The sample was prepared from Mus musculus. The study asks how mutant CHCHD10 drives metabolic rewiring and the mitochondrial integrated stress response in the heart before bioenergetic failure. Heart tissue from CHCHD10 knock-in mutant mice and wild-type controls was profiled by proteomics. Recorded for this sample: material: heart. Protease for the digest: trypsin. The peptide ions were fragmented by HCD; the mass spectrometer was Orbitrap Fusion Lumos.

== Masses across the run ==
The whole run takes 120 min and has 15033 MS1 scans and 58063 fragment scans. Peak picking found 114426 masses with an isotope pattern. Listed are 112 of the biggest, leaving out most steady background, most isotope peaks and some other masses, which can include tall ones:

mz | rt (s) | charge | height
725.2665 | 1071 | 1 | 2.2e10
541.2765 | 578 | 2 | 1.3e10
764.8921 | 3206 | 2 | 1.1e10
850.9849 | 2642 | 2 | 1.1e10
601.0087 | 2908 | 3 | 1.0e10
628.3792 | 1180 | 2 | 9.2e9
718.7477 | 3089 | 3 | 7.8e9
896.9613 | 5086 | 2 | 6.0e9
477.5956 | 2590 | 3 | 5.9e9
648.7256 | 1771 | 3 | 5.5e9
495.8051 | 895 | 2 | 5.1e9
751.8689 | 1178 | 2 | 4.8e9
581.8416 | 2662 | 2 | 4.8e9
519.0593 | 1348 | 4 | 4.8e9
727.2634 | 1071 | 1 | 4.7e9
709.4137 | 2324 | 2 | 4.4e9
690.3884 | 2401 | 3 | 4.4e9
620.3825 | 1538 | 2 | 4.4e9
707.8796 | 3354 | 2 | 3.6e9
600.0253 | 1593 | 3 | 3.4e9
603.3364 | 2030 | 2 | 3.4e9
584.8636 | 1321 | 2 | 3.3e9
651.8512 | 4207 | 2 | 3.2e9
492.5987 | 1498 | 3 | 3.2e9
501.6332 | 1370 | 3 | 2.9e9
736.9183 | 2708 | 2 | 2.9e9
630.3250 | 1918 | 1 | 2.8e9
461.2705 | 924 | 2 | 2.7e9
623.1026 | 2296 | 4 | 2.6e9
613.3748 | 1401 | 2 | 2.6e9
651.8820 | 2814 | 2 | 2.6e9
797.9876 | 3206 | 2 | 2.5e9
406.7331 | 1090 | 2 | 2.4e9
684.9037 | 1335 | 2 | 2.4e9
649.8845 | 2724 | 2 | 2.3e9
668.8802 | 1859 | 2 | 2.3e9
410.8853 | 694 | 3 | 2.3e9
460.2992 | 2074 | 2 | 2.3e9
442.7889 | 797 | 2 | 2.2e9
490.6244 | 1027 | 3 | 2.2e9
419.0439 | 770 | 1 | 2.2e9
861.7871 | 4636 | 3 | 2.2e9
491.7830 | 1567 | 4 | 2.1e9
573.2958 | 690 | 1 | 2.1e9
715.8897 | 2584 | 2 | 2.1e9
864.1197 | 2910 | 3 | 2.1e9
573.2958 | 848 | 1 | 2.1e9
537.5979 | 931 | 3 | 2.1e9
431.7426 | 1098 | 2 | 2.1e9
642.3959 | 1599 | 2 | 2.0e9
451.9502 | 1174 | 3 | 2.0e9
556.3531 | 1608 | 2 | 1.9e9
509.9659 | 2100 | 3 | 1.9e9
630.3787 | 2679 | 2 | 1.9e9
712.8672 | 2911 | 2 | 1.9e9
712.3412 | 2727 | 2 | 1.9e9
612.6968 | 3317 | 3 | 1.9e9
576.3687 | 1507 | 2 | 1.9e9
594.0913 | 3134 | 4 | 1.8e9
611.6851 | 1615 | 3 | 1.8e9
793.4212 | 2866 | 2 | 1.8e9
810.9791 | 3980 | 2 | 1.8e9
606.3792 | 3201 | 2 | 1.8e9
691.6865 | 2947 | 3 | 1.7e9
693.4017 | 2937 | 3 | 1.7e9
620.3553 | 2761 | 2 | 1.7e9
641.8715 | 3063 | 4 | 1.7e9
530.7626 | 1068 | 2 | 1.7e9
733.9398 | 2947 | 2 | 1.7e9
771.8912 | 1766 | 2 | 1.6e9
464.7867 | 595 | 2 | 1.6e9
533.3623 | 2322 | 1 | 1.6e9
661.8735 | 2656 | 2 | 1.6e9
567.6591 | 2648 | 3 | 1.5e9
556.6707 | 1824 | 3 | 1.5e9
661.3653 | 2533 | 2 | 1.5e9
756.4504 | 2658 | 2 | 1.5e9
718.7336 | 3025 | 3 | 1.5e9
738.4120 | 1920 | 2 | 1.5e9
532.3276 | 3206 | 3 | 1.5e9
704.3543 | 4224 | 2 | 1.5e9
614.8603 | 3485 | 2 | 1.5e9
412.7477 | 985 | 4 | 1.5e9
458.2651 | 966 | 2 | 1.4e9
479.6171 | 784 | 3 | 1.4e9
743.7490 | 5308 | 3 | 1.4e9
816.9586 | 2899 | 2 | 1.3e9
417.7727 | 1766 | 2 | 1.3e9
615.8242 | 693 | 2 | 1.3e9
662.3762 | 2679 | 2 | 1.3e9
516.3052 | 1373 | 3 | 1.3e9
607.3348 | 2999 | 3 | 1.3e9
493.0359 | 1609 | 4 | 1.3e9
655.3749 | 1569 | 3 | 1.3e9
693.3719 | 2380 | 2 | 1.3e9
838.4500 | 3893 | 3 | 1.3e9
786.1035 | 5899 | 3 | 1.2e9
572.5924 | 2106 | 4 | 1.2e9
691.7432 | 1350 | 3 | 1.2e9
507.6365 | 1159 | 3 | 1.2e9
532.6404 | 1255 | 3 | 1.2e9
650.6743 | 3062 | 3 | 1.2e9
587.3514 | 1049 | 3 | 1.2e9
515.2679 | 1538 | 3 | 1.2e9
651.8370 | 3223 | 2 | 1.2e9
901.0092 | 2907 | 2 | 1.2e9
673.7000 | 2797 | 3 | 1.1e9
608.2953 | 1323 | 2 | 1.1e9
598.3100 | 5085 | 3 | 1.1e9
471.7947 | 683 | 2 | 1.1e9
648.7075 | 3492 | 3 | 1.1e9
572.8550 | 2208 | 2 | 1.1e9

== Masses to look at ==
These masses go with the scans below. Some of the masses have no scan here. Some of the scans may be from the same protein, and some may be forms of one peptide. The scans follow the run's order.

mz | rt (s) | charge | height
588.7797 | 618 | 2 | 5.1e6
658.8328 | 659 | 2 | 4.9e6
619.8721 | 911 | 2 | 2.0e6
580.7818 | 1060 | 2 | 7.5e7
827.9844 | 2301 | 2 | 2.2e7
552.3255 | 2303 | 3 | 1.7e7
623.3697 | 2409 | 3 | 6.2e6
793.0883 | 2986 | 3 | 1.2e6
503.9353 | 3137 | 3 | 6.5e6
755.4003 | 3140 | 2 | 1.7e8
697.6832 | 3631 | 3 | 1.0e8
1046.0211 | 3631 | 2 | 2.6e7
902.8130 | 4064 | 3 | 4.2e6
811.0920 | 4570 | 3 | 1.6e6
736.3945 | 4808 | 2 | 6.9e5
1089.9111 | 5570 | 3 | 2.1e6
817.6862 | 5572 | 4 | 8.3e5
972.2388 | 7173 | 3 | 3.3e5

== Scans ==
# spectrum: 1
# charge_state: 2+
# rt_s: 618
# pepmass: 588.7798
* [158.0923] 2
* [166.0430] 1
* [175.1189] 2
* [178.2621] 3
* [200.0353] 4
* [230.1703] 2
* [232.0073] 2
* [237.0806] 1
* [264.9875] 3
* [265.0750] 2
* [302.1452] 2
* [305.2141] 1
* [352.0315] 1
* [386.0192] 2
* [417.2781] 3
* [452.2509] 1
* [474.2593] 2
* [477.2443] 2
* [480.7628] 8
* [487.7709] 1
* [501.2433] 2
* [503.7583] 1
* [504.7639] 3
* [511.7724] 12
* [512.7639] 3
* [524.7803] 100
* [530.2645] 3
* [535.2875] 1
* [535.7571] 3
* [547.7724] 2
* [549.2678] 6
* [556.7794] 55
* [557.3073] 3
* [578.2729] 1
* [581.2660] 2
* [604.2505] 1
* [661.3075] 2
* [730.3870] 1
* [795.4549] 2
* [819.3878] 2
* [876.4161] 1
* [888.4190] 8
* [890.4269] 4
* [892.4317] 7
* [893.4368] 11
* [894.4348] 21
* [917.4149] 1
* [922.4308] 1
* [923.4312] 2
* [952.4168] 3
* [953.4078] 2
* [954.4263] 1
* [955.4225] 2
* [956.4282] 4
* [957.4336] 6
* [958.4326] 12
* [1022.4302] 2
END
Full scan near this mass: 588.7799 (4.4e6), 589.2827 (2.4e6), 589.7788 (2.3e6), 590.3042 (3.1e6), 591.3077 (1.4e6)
Putative peptide: (+304.21)-M(+15.99)M(+15.99)MQSGR
Assignment confidence: 85%
Alternative assignments: (+304.21)-M(+15.99)MM(+15.99)QSGR (5%)
The fragments leave the site open.
What each peak is (first sequence): 158.0923 -> y1-NH3 | 175.1189 -> y1 | 302.1452 -> y3-NH3 | 305.2141 -> whole tag | 452.2509 -> b1 | 535.2875 -> b2-CH4SO | 556.7794 -> precursor-CH4SO^2 | 578.2729 -> y5 | 581.2660 -> b2-H2O | 661.3075 -> y6-CH4SO

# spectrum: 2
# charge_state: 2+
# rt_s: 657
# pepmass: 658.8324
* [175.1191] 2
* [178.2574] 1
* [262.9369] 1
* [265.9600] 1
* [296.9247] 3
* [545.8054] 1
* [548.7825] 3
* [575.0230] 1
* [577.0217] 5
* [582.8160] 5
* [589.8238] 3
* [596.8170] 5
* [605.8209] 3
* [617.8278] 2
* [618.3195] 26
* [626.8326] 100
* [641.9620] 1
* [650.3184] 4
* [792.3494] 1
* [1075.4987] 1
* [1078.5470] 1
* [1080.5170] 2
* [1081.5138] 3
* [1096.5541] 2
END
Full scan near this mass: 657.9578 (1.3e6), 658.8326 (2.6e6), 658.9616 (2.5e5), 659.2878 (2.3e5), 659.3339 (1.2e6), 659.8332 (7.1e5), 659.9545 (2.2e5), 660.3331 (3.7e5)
Putative peptide: (+304.21)-RMMM(+15.99)QSGR
Assignment confidence: 30%
Alternative assignments: (+304.21)-RMM(+15.99)MQSGR (20%); (+304.21)-RM(+15.99)MMQSGR (10%); something else (40%)
The fragments leave the site open.
What each peak is (first sequence): 175.1191 -> y1 | 626.8326 -> precursor-CH4SO^2 | 650.3184 -> precursor-NH3^2 | 792.3494 -> y7-CH4SO | 1078.5470 -> b7-CH4SO

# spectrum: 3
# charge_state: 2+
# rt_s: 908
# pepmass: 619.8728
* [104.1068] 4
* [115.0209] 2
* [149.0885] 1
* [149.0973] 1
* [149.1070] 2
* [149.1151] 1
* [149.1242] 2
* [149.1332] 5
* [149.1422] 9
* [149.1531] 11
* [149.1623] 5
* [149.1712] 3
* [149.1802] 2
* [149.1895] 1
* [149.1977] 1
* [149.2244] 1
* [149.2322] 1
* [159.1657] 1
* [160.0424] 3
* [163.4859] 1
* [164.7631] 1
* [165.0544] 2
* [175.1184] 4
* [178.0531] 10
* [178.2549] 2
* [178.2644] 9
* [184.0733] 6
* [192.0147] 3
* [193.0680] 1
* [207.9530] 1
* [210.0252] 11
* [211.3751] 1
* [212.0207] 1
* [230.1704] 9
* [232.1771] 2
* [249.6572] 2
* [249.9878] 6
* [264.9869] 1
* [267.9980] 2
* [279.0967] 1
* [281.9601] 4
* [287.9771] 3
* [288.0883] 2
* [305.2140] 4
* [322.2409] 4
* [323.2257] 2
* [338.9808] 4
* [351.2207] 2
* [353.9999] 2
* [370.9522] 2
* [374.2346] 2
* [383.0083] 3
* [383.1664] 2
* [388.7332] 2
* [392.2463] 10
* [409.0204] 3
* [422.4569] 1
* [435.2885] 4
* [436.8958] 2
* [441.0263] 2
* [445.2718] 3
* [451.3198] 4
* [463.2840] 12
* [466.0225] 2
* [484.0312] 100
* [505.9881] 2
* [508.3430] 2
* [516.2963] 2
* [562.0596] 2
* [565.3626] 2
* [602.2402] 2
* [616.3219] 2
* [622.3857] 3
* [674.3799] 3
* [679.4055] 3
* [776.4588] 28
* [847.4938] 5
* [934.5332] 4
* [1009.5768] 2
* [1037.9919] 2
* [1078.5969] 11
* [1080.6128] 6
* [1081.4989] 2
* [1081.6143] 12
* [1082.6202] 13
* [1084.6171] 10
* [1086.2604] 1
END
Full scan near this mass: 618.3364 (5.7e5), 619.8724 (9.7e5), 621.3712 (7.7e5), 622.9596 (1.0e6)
Putative peptide: (+304.21)-SAPGGGGK(+304.21)
Assignment confidence: 99%
What each peak is: 305.2140 -> whole tag | 388.7332 -> y6^2 | 392.2463 -> b1 | 435.2885 -> a2 | 445.2718 -> b2-H2O | 451.3198 -> y1 | 463.2840 -> b2 | 508.3430 -> y2 | 565.3626 -> y3 | 622.3857 -> y4 | 674.3799 -> b5 | 679.4055 -> y5 | 776.4588 -> y6 | 847.4938 -> y7

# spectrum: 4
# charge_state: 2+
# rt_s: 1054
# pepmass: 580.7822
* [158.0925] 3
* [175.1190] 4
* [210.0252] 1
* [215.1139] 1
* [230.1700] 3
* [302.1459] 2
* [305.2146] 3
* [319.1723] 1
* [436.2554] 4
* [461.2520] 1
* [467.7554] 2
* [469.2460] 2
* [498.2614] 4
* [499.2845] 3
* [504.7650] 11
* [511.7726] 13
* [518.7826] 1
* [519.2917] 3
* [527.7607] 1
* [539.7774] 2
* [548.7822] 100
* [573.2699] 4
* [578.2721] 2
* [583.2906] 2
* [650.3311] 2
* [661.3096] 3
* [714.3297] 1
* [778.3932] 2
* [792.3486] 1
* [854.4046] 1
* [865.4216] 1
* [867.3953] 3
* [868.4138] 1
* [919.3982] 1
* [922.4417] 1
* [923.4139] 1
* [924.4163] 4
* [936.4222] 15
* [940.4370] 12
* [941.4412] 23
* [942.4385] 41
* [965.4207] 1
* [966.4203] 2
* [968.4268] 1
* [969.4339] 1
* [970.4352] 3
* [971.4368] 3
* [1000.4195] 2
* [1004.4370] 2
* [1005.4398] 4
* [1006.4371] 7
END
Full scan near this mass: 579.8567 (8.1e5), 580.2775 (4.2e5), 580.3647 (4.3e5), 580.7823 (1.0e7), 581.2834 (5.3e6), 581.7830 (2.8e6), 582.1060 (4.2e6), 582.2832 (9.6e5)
Relative to scan 1, this peptide measures about 16.00 Da lighter. Shared peaks include scan 1's y1 and y5. Moved by the same mass: that scan's b1 to 436.2554.
Putative peptide: (+304.21)-MM(+15.99)MQSGR
Assignment confidence: 85%
Alternative assignments: something else (15%)
What each peak is: 158.0925 -> y1-NH3 | 175.1190 -> y1 | 215.1139 -> y2-NH3 | 302.1459 -> y3-NH3 | 305.2146 -> whole tag | 319.1723 -> y3 | 436.2554 -> b1 | 519.2917 -> b2-CH4SO | 548.7822 -> precursor-CH4SO^2 | 578.2721 -> y5 | 583.2906 -> b2 | 650.3311 -> b3-CH4SO | 661.3096 -> y6-CH4SO | 714.3297 -> b3 | 778.3932 -> b4-CH4SO | 865.4216 -> b5-CH4SO | 922.4417 -> b6-CH4SO | 968.4268 -> b6-H2O | 969.4339 -> b6-H2O 13C

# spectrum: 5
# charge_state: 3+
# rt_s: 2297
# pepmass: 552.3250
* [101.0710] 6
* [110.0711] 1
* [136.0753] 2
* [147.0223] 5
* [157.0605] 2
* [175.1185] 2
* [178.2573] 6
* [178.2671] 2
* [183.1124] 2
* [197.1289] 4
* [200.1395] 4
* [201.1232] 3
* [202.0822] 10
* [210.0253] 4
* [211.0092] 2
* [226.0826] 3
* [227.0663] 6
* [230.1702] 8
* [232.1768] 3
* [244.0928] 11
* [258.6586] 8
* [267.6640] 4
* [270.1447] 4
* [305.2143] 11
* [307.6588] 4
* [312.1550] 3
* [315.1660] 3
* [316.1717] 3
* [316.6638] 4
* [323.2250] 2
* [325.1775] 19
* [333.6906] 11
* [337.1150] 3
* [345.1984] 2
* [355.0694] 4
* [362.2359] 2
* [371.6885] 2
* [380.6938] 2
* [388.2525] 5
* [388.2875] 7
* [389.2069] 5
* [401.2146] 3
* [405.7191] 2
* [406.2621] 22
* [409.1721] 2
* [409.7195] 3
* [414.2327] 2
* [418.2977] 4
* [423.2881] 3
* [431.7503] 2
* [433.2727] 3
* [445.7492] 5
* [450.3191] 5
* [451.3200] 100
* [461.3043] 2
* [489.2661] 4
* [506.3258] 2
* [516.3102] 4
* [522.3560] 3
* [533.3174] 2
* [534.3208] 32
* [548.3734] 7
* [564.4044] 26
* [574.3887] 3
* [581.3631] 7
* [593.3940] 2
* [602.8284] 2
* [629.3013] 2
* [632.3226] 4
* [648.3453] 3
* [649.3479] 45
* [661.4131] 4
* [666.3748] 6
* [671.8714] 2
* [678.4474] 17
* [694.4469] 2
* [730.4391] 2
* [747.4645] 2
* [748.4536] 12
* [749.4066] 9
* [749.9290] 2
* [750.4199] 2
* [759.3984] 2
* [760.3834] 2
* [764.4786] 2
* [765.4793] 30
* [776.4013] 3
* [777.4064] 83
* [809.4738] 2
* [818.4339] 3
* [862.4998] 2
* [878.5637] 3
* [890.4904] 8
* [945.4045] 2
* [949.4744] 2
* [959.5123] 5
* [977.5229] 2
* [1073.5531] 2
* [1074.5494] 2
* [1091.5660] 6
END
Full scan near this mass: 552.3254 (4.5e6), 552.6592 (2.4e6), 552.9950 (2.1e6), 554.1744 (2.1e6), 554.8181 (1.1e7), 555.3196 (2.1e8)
Putative peptide: (+304.21)-TQDQISNIK(+304.21)
Assignment confidence: 99%
What each peak is: 101.0710 -> imm(Q) | 183.1124 -> internal IS-H2O | 201.1232 -> internal IS | 202.0822 -> internal SN | 244.0928 -> internal QD | 305.2143 -> whole tag | 315.1660 -> internal ISN | 406.2621 -> b1 | 451.3200 -> y1 | 506.3258 -> a2 | 516.3102 -> b2-H2O | 534.3208 -> b2 | 564.4044 -> y2 | 632.3226 -> b3-NH3 | 649.3479 -> b3 | 678.4474 -> y3 | 747.4645 -> y4-H2O | 748.4536 -> y4-NH3 | 749.4066 -> a4 | 759.3984 -> b4-H2O | 760.3834 -> b4-NH3 | 765.4793 -> y4 | 777.4064 -> b4 | 862.4998 -> a5 | 878.5637 -> y5 | 890.4904 -> b5 | 959.5123 -> b6-H2O | 977.5229 -> b6 | 1073.5531 -> b7-H2O | 1074.5494 -> b7-H2O 13C | 1091.5660 -> b7

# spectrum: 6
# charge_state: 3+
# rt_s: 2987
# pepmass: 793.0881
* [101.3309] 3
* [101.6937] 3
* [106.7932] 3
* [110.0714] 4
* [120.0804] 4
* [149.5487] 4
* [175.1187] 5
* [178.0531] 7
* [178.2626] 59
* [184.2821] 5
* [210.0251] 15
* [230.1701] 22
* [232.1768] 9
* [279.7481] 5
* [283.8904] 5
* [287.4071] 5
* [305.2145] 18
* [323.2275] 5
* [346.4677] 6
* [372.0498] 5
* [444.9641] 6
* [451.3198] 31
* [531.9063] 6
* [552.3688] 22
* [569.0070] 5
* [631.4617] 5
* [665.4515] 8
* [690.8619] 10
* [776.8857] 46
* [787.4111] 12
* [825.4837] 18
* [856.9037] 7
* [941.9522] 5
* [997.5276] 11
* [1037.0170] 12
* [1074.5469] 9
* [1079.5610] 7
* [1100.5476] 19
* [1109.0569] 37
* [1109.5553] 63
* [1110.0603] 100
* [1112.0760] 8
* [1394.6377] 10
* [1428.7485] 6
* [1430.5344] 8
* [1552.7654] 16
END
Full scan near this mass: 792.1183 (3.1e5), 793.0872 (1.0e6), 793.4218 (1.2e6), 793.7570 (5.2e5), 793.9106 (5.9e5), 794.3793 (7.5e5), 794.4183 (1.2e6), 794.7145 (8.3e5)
Putative peptide: (+304.21)-GSSQREFNGLGDC(+57.02)LTK(+304.21)
Assignment confidence: 90%
What each peak is: 120.0804 -> imm(F) | 305.2145 -> whole tag | 451.3198 -> y1 | 552.3688 -> y2 | 665.4515 -> y3 | 690.8619 -> b10^2 | 776.8857 -> b12^2 | 787.4111 -> precursor-NH3^3 | 825.4837 -> y4 | 856.9037 -> b13^2 | 997.5276 -> y6 | 1428.7485 -> y10 | 1552.7654 -> b12

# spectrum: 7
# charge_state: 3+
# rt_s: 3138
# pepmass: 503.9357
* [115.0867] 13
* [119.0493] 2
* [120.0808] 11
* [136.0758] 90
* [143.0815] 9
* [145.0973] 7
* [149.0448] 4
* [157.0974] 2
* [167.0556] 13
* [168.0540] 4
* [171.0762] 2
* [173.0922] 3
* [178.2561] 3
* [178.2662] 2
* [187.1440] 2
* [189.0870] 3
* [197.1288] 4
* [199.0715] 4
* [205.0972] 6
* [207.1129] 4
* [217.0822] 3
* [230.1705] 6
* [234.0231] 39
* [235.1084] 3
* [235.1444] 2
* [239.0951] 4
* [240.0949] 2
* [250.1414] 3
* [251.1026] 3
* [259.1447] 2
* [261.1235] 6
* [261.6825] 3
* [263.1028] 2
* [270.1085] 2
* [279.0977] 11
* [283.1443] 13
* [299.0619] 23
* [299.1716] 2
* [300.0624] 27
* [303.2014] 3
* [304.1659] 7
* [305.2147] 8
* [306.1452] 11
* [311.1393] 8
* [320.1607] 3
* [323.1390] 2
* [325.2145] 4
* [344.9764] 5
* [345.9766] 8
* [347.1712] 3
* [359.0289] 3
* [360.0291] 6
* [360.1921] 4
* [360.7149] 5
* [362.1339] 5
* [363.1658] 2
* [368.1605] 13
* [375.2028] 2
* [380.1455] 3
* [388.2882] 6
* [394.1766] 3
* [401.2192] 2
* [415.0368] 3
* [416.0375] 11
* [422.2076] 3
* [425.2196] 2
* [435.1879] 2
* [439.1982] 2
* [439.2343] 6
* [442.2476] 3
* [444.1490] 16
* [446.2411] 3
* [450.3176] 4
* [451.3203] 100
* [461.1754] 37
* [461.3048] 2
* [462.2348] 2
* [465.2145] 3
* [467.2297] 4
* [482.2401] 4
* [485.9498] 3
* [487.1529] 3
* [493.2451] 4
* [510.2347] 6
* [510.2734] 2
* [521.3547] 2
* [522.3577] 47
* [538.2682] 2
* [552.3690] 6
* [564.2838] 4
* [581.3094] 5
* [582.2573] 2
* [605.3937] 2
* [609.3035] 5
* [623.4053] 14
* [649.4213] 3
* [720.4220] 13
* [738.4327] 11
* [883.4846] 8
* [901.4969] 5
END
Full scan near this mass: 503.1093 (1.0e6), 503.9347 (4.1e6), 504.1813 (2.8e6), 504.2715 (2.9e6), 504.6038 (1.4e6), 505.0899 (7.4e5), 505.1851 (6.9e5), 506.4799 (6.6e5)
Putative peptide: AAYFGVYDTAK(+304.21)
Assignment confidence: 99%
What each peak is: 115.0867 -> a2 | 120.0808 -> imm(F) | 136.0758 -> imm(Y) | 143.0815 -> b2 | 145.0973 -> internal TA-CO | 157.0974 -> internal GV | 173.0922 -> internal TA | 189.0870 -> internal DT-CO | 199.0715 -> internal DT-H2O | 205.0972 -> internal FG | 207.1129 -> internal AY-CO | 217.0822 -> internal DT | 235.1084 -> internal AY | 251.1026 -> internal YD-CO | 261.6825 -> y2^2 | 279.0977 -> internal YD | 283.1443 -> internal YF-CO | 303.2014 -> y3-H2O^2 | 304.1659 -> internal FGV | 305.2147 -> whole tag | 306.1452 -> b3 | 311.1393 -> internal YF | 320.1607 -> internal GVY | 360.7149 -> y4-H2O^2 | 362.1339 -> internal YDT-H2O | 368.1605 -> internal YFG | 380.1455 -> internal YDT | 435.1879 -> internal GVYD | 439.1982 -> internal AYFG | 442.2476 -> y5-H2O^2 | 451.3203 -> y1 | 467.2297 -> internal YFGV | 482.2401 -> a5 | 510.2347 -> b5 | 522.3577 -> y2 | 581.3094 -> a6 | 605.3937 -> y3-H2O | 609.3035 -> b6 | 623.4053 -> y3 | 720.4220 -> y4-H2O | 738.4327 -> y4 | 883.4846 -> y5-H2O | 901.4969 -> y5

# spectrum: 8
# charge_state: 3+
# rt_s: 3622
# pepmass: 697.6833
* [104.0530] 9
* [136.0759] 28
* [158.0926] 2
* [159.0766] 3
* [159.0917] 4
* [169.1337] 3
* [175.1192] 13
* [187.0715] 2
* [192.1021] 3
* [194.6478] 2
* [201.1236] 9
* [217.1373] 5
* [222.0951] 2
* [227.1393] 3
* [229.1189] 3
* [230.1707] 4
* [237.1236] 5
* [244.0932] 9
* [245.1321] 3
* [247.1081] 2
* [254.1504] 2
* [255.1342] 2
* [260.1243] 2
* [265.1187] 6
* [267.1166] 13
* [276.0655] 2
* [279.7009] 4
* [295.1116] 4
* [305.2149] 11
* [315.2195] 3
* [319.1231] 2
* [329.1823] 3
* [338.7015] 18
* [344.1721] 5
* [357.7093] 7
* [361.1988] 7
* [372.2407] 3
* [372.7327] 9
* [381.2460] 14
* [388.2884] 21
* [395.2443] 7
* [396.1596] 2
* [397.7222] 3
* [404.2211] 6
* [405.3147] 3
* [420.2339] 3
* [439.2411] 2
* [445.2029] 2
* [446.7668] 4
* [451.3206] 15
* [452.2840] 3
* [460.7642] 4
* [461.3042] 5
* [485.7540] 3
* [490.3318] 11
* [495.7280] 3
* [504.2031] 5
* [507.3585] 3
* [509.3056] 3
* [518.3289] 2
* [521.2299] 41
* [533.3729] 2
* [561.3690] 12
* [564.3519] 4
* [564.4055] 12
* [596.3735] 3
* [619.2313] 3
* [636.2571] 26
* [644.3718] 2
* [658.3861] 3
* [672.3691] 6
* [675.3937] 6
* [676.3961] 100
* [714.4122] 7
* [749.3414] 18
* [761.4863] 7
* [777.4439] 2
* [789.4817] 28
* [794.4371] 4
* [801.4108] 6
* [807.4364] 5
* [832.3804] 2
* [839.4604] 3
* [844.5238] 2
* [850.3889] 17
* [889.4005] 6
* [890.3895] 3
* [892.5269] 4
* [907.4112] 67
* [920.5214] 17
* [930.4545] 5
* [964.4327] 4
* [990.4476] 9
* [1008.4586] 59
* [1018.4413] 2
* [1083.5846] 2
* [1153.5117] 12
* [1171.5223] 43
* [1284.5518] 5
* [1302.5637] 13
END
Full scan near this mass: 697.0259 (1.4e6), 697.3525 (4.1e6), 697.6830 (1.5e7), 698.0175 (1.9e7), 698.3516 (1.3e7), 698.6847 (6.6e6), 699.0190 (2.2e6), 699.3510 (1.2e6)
Putative peptide: K(+304.21)GADIMYTGTLDC(+57.02)WR
Assignment confidence: 90%
Alternative assignments: (+304.21)-KGADIMYTGTLDC(+57.02)WR (10%)
The fragments leave the site open.
What each peak is (first sequence): 104.0530 -> imm(M) | 136.0759 -> imm(Y) | 158.0926 -> y1-NH3 | 159.0766 -> internal TG | 159.0917 -> imm(W) | 175.1192 -> y1 | 187.0715 -> internal AD | 201.1236 -> internal DI-CO | 217.1373 -> internal IM-CO | 229.1189 -> internal DI | 237.1236 -> internal YT-CO | 244.0932 -> internal GAD | 245.1321 -> internal IM | 247.1081 -> internal YT-H2O | 260.1243 -> internal TGT | 265.1187 -> internal YT | 267.1166 -> internal MY-CO | 276.0655 -> internal DC(+57.02) | 295.1116 -> internal MY | 305.2149 -> whole tag | 338.7015 -> b4^2 | 344.1721 -> y2-NH3 | 361.1988 -> y2 | 395.2443 -> b5^2 | 396.1596 -> internal MYT | 405.3147 -> a1 | 445.2029 -> y7-H2O^2 | 460.7642 -> b6^2 | 490.3318 -> b2 | 495.7280 -> y8-H2O^2 | 504.2031 -> y3-NH3 | 521.2299 -> y3 | 533.3729 -> a3 | 561.3690 -> b3 | 619.2313 -> y4-NH3 | 636.2571 -> y4 | 658.3861 -> b4-H2O | 676.3961 -> b4 | 749.3414 -> y5 | 761.4863 -> a5 | 789.4817 -> b5 | 832.3804 -> y6-H2O | 850.3889 -> y6 | 889.4005 -> y7-H2O | 890.3895 -> y7-NH3 | 892.5269 -> a6 | 907.4112 -> y7 | 920.5214 -> b6 | 990.4476 -> y8-H2O | 1008.4586 -> y8 | 1083.5846 -> b7 | 1153.5117 -> y9-H2O | 1171.5223 -> y9 | 1284.5518 -> y10-H2O | 1302.5637 -> y10

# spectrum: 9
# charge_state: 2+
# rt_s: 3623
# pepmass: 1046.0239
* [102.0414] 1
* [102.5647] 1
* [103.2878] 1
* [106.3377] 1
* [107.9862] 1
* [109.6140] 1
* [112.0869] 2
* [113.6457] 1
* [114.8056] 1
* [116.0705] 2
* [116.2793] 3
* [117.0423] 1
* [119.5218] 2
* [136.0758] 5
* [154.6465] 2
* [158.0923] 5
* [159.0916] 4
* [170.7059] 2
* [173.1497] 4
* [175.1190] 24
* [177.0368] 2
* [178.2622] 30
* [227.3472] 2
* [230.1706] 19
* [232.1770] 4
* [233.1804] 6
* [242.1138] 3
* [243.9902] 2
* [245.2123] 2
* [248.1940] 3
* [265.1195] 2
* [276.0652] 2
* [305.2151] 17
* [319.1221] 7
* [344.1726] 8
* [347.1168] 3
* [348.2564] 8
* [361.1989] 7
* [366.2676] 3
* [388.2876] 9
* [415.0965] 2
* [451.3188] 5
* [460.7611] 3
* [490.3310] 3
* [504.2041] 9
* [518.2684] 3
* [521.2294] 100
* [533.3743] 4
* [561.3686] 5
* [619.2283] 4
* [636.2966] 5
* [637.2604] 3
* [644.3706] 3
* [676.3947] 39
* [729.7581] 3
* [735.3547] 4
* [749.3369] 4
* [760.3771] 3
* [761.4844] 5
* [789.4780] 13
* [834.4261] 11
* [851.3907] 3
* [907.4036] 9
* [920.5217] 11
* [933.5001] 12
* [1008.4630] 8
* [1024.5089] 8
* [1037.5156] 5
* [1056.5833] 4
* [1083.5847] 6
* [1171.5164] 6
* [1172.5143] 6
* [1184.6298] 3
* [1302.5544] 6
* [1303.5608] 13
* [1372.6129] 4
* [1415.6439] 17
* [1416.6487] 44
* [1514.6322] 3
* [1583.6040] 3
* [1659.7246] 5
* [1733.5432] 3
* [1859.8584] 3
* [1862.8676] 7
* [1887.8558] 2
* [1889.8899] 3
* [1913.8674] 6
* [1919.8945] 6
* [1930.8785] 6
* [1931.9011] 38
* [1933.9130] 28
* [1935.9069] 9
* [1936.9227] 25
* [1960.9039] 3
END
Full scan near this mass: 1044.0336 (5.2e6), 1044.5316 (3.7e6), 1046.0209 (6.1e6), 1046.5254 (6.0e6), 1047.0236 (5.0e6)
The same neutral mass as scan 8, in a different charge state and at about the same time. A modification may sit on another residue here, which would move the fragments between the two sites. Recurring here: that scan's y1, y2, y3, y5, y7, y8, y9 and y10.
Putative peptide: (+304.21)-KGADIMYTGTLDC(+57.02)WR
Assignment confidence: 85%
Alternative assignments: K(+304.21)GADIMYTGTLDC(+57.02)WR (15%)
The fragments leave the site open.
What each peak is (first sequence): 112.0869 -> imm(R-NH3) | 136.0758 -> imm(Y) | 158.0923 -> y1-NH3 | 159.0916 -> imm(W) | 175.1190 -> y1 | 265.1195 -> internal YT | 276.0652 -> internal DC(+57.02) | 305.2151 -> whole tag | 319.1221 -> internal C(+57.02)W-CO | 344.1726 -> y2-NH3 | 347.1168 -> internal C(+57.02)W | 361.1989 -> y2 | 490.3310 -> b2 | 504.2041 -> y3-NH3 | 521.2294 -> y3 | 533.3743 -> a3 | 561.3686 -> b3 | 619.2283 -> y4-NH3 | 676.3947 -> b4 | 749.3369 -> y5 | 761.4844 -> a5 | 789.4780 -> b5 | 907.4036 -> y7 | 920.5217 -> b6 | 1008.4630 -> y8 | 1037.5156 -> precursor-NH3^2 | 1083.5847 -> b7 | 1171.5164 -> y9 | 1172.5143 -> y9 13C | 1184.6298 -> b8 | 1302.5544 -> y10 | 1415.6439 -> y11

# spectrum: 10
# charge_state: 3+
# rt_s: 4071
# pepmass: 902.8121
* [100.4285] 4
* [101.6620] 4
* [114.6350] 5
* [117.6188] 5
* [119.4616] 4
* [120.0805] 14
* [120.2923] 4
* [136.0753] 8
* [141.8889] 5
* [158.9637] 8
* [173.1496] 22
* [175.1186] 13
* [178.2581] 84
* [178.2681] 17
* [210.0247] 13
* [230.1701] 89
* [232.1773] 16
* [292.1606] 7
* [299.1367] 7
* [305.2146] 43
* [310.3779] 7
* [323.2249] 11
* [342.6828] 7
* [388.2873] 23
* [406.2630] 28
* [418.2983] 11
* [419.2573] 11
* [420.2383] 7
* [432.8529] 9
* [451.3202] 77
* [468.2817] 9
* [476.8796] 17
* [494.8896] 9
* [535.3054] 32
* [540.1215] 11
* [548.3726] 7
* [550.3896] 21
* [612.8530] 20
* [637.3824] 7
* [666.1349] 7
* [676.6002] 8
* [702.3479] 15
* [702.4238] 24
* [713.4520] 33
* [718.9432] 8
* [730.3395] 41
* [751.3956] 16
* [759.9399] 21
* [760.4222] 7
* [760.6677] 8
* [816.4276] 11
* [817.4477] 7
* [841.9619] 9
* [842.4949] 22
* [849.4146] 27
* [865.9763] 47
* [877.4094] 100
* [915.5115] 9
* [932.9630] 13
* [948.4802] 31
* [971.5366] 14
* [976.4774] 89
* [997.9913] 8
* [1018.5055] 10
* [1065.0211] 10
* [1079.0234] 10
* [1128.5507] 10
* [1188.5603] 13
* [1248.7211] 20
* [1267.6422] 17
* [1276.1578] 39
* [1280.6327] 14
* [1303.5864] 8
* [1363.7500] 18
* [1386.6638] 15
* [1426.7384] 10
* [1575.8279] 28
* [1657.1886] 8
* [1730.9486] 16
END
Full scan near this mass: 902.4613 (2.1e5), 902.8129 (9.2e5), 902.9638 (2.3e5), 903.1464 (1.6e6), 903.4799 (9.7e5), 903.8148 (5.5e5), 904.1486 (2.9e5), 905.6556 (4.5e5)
Putative peptide: no reliable match

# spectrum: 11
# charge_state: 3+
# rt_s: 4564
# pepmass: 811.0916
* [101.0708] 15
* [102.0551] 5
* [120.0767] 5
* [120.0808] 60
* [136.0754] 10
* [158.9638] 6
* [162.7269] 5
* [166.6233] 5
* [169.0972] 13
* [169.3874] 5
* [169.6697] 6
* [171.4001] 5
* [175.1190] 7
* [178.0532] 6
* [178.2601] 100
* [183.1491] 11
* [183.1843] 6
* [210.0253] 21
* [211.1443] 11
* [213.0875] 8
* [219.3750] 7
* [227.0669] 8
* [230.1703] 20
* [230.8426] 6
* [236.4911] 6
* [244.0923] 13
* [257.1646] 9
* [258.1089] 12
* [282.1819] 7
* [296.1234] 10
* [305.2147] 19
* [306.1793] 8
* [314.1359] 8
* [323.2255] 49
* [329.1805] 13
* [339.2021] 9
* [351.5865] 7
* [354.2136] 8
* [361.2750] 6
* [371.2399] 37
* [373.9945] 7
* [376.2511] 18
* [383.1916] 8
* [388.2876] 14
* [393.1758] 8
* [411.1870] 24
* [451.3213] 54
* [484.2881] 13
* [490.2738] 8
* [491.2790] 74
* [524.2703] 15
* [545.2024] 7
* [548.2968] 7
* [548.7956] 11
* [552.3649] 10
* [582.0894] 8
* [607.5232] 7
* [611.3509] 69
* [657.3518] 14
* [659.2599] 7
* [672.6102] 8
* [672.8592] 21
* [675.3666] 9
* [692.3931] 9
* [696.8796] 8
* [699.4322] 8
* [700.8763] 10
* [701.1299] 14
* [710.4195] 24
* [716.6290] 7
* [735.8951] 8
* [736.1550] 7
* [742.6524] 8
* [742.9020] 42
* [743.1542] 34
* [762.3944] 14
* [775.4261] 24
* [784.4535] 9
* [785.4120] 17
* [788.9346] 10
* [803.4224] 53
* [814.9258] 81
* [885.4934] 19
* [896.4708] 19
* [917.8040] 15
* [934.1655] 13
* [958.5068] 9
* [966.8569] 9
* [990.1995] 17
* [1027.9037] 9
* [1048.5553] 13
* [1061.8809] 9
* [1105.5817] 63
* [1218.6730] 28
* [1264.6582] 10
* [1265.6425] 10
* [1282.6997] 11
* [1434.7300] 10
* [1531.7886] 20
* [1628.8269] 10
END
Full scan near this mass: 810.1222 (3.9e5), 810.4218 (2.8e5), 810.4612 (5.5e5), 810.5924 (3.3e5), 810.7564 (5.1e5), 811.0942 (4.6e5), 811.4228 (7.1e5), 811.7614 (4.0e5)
Putative peptide: (+304.21)-ADPSQPPSELGYTWNIPVR
Assignment confidence: 99%
What each peak is: 101.0708 -> imm(Q) | 102.0551 -> imm(E) | 136.0754 -> imm(Y) | 175.1190 -> y1 | 296.1234 -> internal PSE-H2O | 305.2147 -> whole tag | 314.1359 -> internal PSE | 354.2136 -> y3-NH3 | 371.2399 -> y3 | 376.2511 -> b1 | 411.1870 -> internal PPSE | 491.2790 -> b2 | 524.2703 -> internal PPSEL | 657.3518 -> b4-H2O | 675.3666 -> b4 | 775.4261 -> a5 | 784.4535 -> y6 | 785.4120 -> b5-H2O | 803.4224 -> b5 | 814.9258 -> y14^2 | 885.4934 -> y7 | 1048.5553 -> y8 | 1105.5817 -> y9 | 1218.6730 -> y10 | 1434.7300 -> y12 | 1531.7886 -> y13

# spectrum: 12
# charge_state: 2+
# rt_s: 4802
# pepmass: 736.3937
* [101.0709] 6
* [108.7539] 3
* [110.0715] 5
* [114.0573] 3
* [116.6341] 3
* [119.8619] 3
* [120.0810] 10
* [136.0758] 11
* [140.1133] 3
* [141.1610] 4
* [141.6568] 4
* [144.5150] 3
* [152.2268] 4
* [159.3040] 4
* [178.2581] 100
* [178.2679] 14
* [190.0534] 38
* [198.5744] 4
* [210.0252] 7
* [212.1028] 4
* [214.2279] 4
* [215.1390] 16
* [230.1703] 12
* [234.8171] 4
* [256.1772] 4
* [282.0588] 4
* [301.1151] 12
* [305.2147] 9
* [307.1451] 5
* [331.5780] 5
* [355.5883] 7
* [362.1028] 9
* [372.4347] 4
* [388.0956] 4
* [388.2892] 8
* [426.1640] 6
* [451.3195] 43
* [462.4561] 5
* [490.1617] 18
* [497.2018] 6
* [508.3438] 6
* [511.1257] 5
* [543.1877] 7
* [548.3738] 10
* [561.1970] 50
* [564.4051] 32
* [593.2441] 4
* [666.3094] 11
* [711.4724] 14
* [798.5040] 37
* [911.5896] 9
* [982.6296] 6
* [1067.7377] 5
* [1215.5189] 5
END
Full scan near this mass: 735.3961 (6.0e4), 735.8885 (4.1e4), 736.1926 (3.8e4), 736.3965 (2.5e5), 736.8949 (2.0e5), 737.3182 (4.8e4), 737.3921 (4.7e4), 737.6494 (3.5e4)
Putative peptide: (+42.01)-M(+15.99)GDQALSFLK(+304.21)
Assignment confidence: 99%
What each peak is: 101.0709 -> imm(Q) | 120.0810 -> imm(F) | 190.0534 -> b1 | 301.1151 -> internal GDQ | 305.2147 -> whole tag | 362.1028 -> b3 | 426.1640 -> b4-CH4SO | 451.3195 -> y1 | 490.1617 -> b4 | 497.2018 -> b5-CH4SO | 543.1877 -> b5-H2O | 561.1970 -> b5 | 564.4051 -> y2 | 711.4724 -> y3 | 798.5040 -> y4 | 911.5896 -> y5 | 982.6296 -> y6

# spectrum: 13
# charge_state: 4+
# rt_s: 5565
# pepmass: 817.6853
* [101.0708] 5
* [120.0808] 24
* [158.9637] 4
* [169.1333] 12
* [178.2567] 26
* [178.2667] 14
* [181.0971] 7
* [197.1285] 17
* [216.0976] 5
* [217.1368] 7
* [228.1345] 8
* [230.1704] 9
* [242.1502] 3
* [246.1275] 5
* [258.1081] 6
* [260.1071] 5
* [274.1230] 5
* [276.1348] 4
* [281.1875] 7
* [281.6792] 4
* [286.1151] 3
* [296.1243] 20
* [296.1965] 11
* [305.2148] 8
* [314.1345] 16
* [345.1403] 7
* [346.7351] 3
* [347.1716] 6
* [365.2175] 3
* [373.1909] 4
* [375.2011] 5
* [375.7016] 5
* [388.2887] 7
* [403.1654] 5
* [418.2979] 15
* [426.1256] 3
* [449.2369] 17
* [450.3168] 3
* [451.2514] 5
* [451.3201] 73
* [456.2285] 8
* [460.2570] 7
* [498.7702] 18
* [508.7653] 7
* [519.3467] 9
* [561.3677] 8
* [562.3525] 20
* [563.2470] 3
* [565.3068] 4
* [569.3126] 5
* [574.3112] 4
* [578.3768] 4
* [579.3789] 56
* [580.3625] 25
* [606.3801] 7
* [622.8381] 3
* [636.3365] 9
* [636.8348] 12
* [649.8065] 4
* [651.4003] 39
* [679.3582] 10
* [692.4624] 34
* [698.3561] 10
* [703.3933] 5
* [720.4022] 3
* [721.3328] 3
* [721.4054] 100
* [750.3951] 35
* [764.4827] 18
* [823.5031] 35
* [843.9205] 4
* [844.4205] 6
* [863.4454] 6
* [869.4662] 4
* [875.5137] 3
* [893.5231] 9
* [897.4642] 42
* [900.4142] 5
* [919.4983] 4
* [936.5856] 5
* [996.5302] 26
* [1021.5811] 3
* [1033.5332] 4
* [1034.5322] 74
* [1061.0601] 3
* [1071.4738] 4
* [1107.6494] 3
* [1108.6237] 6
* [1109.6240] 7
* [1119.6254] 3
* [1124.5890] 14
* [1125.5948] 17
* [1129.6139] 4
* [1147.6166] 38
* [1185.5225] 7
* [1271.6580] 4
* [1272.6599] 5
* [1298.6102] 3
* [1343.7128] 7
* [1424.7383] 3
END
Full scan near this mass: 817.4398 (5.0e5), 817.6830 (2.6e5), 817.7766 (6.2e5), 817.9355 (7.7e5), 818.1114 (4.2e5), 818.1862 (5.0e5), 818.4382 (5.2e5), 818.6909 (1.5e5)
Putative peptide: (+304.21)-LTSDPTDIPVVC(+57.02)LESDNGNIMIQK(+304.21)
Assignment confidence: 99%
What each peak is: 101.0708 -> imm(Q) | 169.1333 -> internal PV-CO | 197.1285 -> internal PV | 228.1345 -> internal NI | 242.1502 -> internal IQ | 246.1275 -> internal C(+57.02)L-CO | 260.1071 -> internal VC(+57.02) | 274.1230 -> internal C(+57.02)L | 281.6792 -> y2-NH3^2 | 286.1151 -> internal NGN | 296.1243 -> internal DPT-H2O | 296.1965 -> internal PVV | 305.2148 -> whole tag | 314.1345 -> internal DPT | 346.7351 -> y3^2 | 373.1909 -> internal VC(+57.02)L | 403.1654 -> internal C(+57.02)LE | 418.2979 -> b1 | 451.3201 -> y1 | 456.2285 -> internal PVVC(+57.02) | 519.3467 -> b2 | 561.3677 -> y2-H2O | 562.3525 -> y2-NH3 | 569.3126 -> internal PVVC(+57.02)L | 579.3789 -> y2 | 606.3801 -> b3 | 692.4624 -> y3 | 698.3561 -> internal PVVC(+57.02)LE | 703.3933 -> b4-H2O | 721.4054 -> b4 | 823.5031 -> y4 | 919.4983 -> b6 | 936.5856 -> y5 | 1034.5322 -> b7 | 1061.0601 -> y16^2 | 1107.6494 -> y7 | 1119.6254 -> a8 | 1129.6139 -> b8-H2O | 1147.6166 -> b8
Another precursor seems to contribute: (+304.21)-STGEAFVQFASQEIAEK(+304.21) (3+, m/z 817.44): 580.3625 -> y2 | 651.4003 -> y3 | 679.3582 -> b4 | 750.3951 -> b5 | 764.4827 -> y4 | 893.5231 -> y5 | 897.4642 -> b6 | 996.5302 -> b7 | 1021.5811 -> y6 | 1108.6237 -> y7 | 1124.5890 -> b8 | 1271.6580 -> b9

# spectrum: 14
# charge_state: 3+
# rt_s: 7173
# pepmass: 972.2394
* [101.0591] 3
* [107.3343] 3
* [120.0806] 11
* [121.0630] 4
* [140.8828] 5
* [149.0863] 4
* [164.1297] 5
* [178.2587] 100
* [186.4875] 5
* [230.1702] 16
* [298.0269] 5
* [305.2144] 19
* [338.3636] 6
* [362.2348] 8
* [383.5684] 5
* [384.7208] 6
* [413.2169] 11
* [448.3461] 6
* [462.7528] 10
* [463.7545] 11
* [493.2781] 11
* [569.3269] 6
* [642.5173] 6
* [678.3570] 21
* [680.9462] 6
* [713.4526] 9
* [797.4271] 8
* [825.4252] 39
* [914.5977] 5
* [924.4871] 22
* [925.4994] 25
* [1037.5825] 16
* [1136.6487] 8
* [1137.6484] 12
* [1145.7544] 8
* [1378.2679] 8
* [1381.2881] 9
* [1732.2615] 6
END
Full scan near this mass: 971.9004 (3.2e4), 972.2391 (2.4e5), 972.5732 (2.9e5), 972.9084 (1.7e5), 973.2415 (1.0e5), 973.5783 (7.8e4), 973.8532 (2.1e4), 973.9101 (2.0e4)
Putative peptide: (+304.21)-GMGGAFVLVLYDEIK(+304.21)K(+304.21)YV
Assignment confidence: 99%
What each peak is: 120.0806 -> imm(F) | 305.2144 -> whole tag | 362.2348 -> b1 | 493.2781 -> b2 | 678.3570 -> b5 | 713.4526 -> y3 | 797.4271 -> a6 | 825.4252 -> b6 | 924.4871 -> b7 | 1037.5825 -> b8 | 1136.6487 -> b9 | 1145.7544 -> y4

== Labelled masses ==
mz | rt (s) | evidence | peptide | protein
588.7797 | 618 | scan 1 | (+304.21)-M(+15.99)M(+15.99)MQSGR (site uncertain) | Slc25a4 (or a close relative)
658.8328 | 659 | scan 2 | (+304.21)-RMMM(+15.99)QSGR (only a guess) | Slc25a4 (or a close relative), if the peptide is right
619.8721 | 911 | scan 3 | (+304.21)-SAPGGGGK(+304.21) | Lasp1
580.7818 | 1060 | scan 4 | (+304.21)-MM(+15.99)MQSGR | Slc25a4 (or a close relative)
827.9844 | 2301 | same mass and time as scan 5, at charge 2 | (+304.21)-TQDQISNIK(+304.21) | Lasp1
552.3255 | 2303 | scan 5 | (+304.21)-TQDQISNIK(+304.21) | Lasp1
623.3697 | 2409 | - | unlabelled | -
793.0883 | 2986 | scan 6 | (+304.21)-GSSQREFNGLGDC(+57.02)LTK(+304.21) | Slc25a4
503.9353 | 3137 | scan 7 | AAYFGVYDTAK(+304.21) | Slc25a4
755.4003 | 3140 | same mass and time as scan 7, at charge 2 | AAYFGVYDTAK(+304.21) | Slc25a4
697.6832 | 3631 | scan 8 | K(+304.21)GADIMYTGTLDC(+57.02)WR (site uncertain) | Slc25a4
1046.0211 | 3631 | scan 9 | (+304.21)-KGADIMYTGTLDC(+57.02)WR (site uncertain) | Slc25a4
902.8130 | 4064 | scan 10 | unlabelled | -
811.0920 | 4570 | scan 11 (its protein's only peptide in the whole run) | (+304.21)-ADPSQPPSELGYTWNIPVR | Enpep (rests on one peptide)
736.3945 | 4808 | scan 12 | (+42.01)-M(+15.99)GDQALSFLK(+304.21) | Slc25a4
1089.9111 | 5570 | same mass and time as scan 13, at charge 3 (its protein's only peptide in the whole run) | (+304.21)-LTSDPTDIPVVC(+57.02)LESDNGNIMIQK(+304.21) | Lamtor5 (rests on one peptide)
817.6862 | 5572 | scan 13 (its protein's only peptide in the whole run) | (+304.21)-LTSDPTDIPVVC(+57.02)LESDNGNIMIQK(+304.21) | Lamtor5 (rests on one peptide)
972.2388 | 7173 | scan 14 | (+304.21)-GMGGAFVLVLYDEIK(+304.21)K(+304.21)YV | Slc25a4

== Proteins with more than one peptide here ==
- Scans 1, 4, 6, 7, 8, 9, 12 and 14: 6 peptides of ADP/ATP translocase 1 (Slc25a4, P48962). These scans cover residues 1-10, 148-163, 189-199, 238-259 and 281-298 of its 298 residues. 1 of the peptides could also come from a close relative. Scan 2 may belong here too.
- Scans 3 and 5: 2 peptides of LIM and SH3 domain protein 1 (Lasp1, Q61792). These scans cover residues 113-121 and 200-207 of its 263 residues.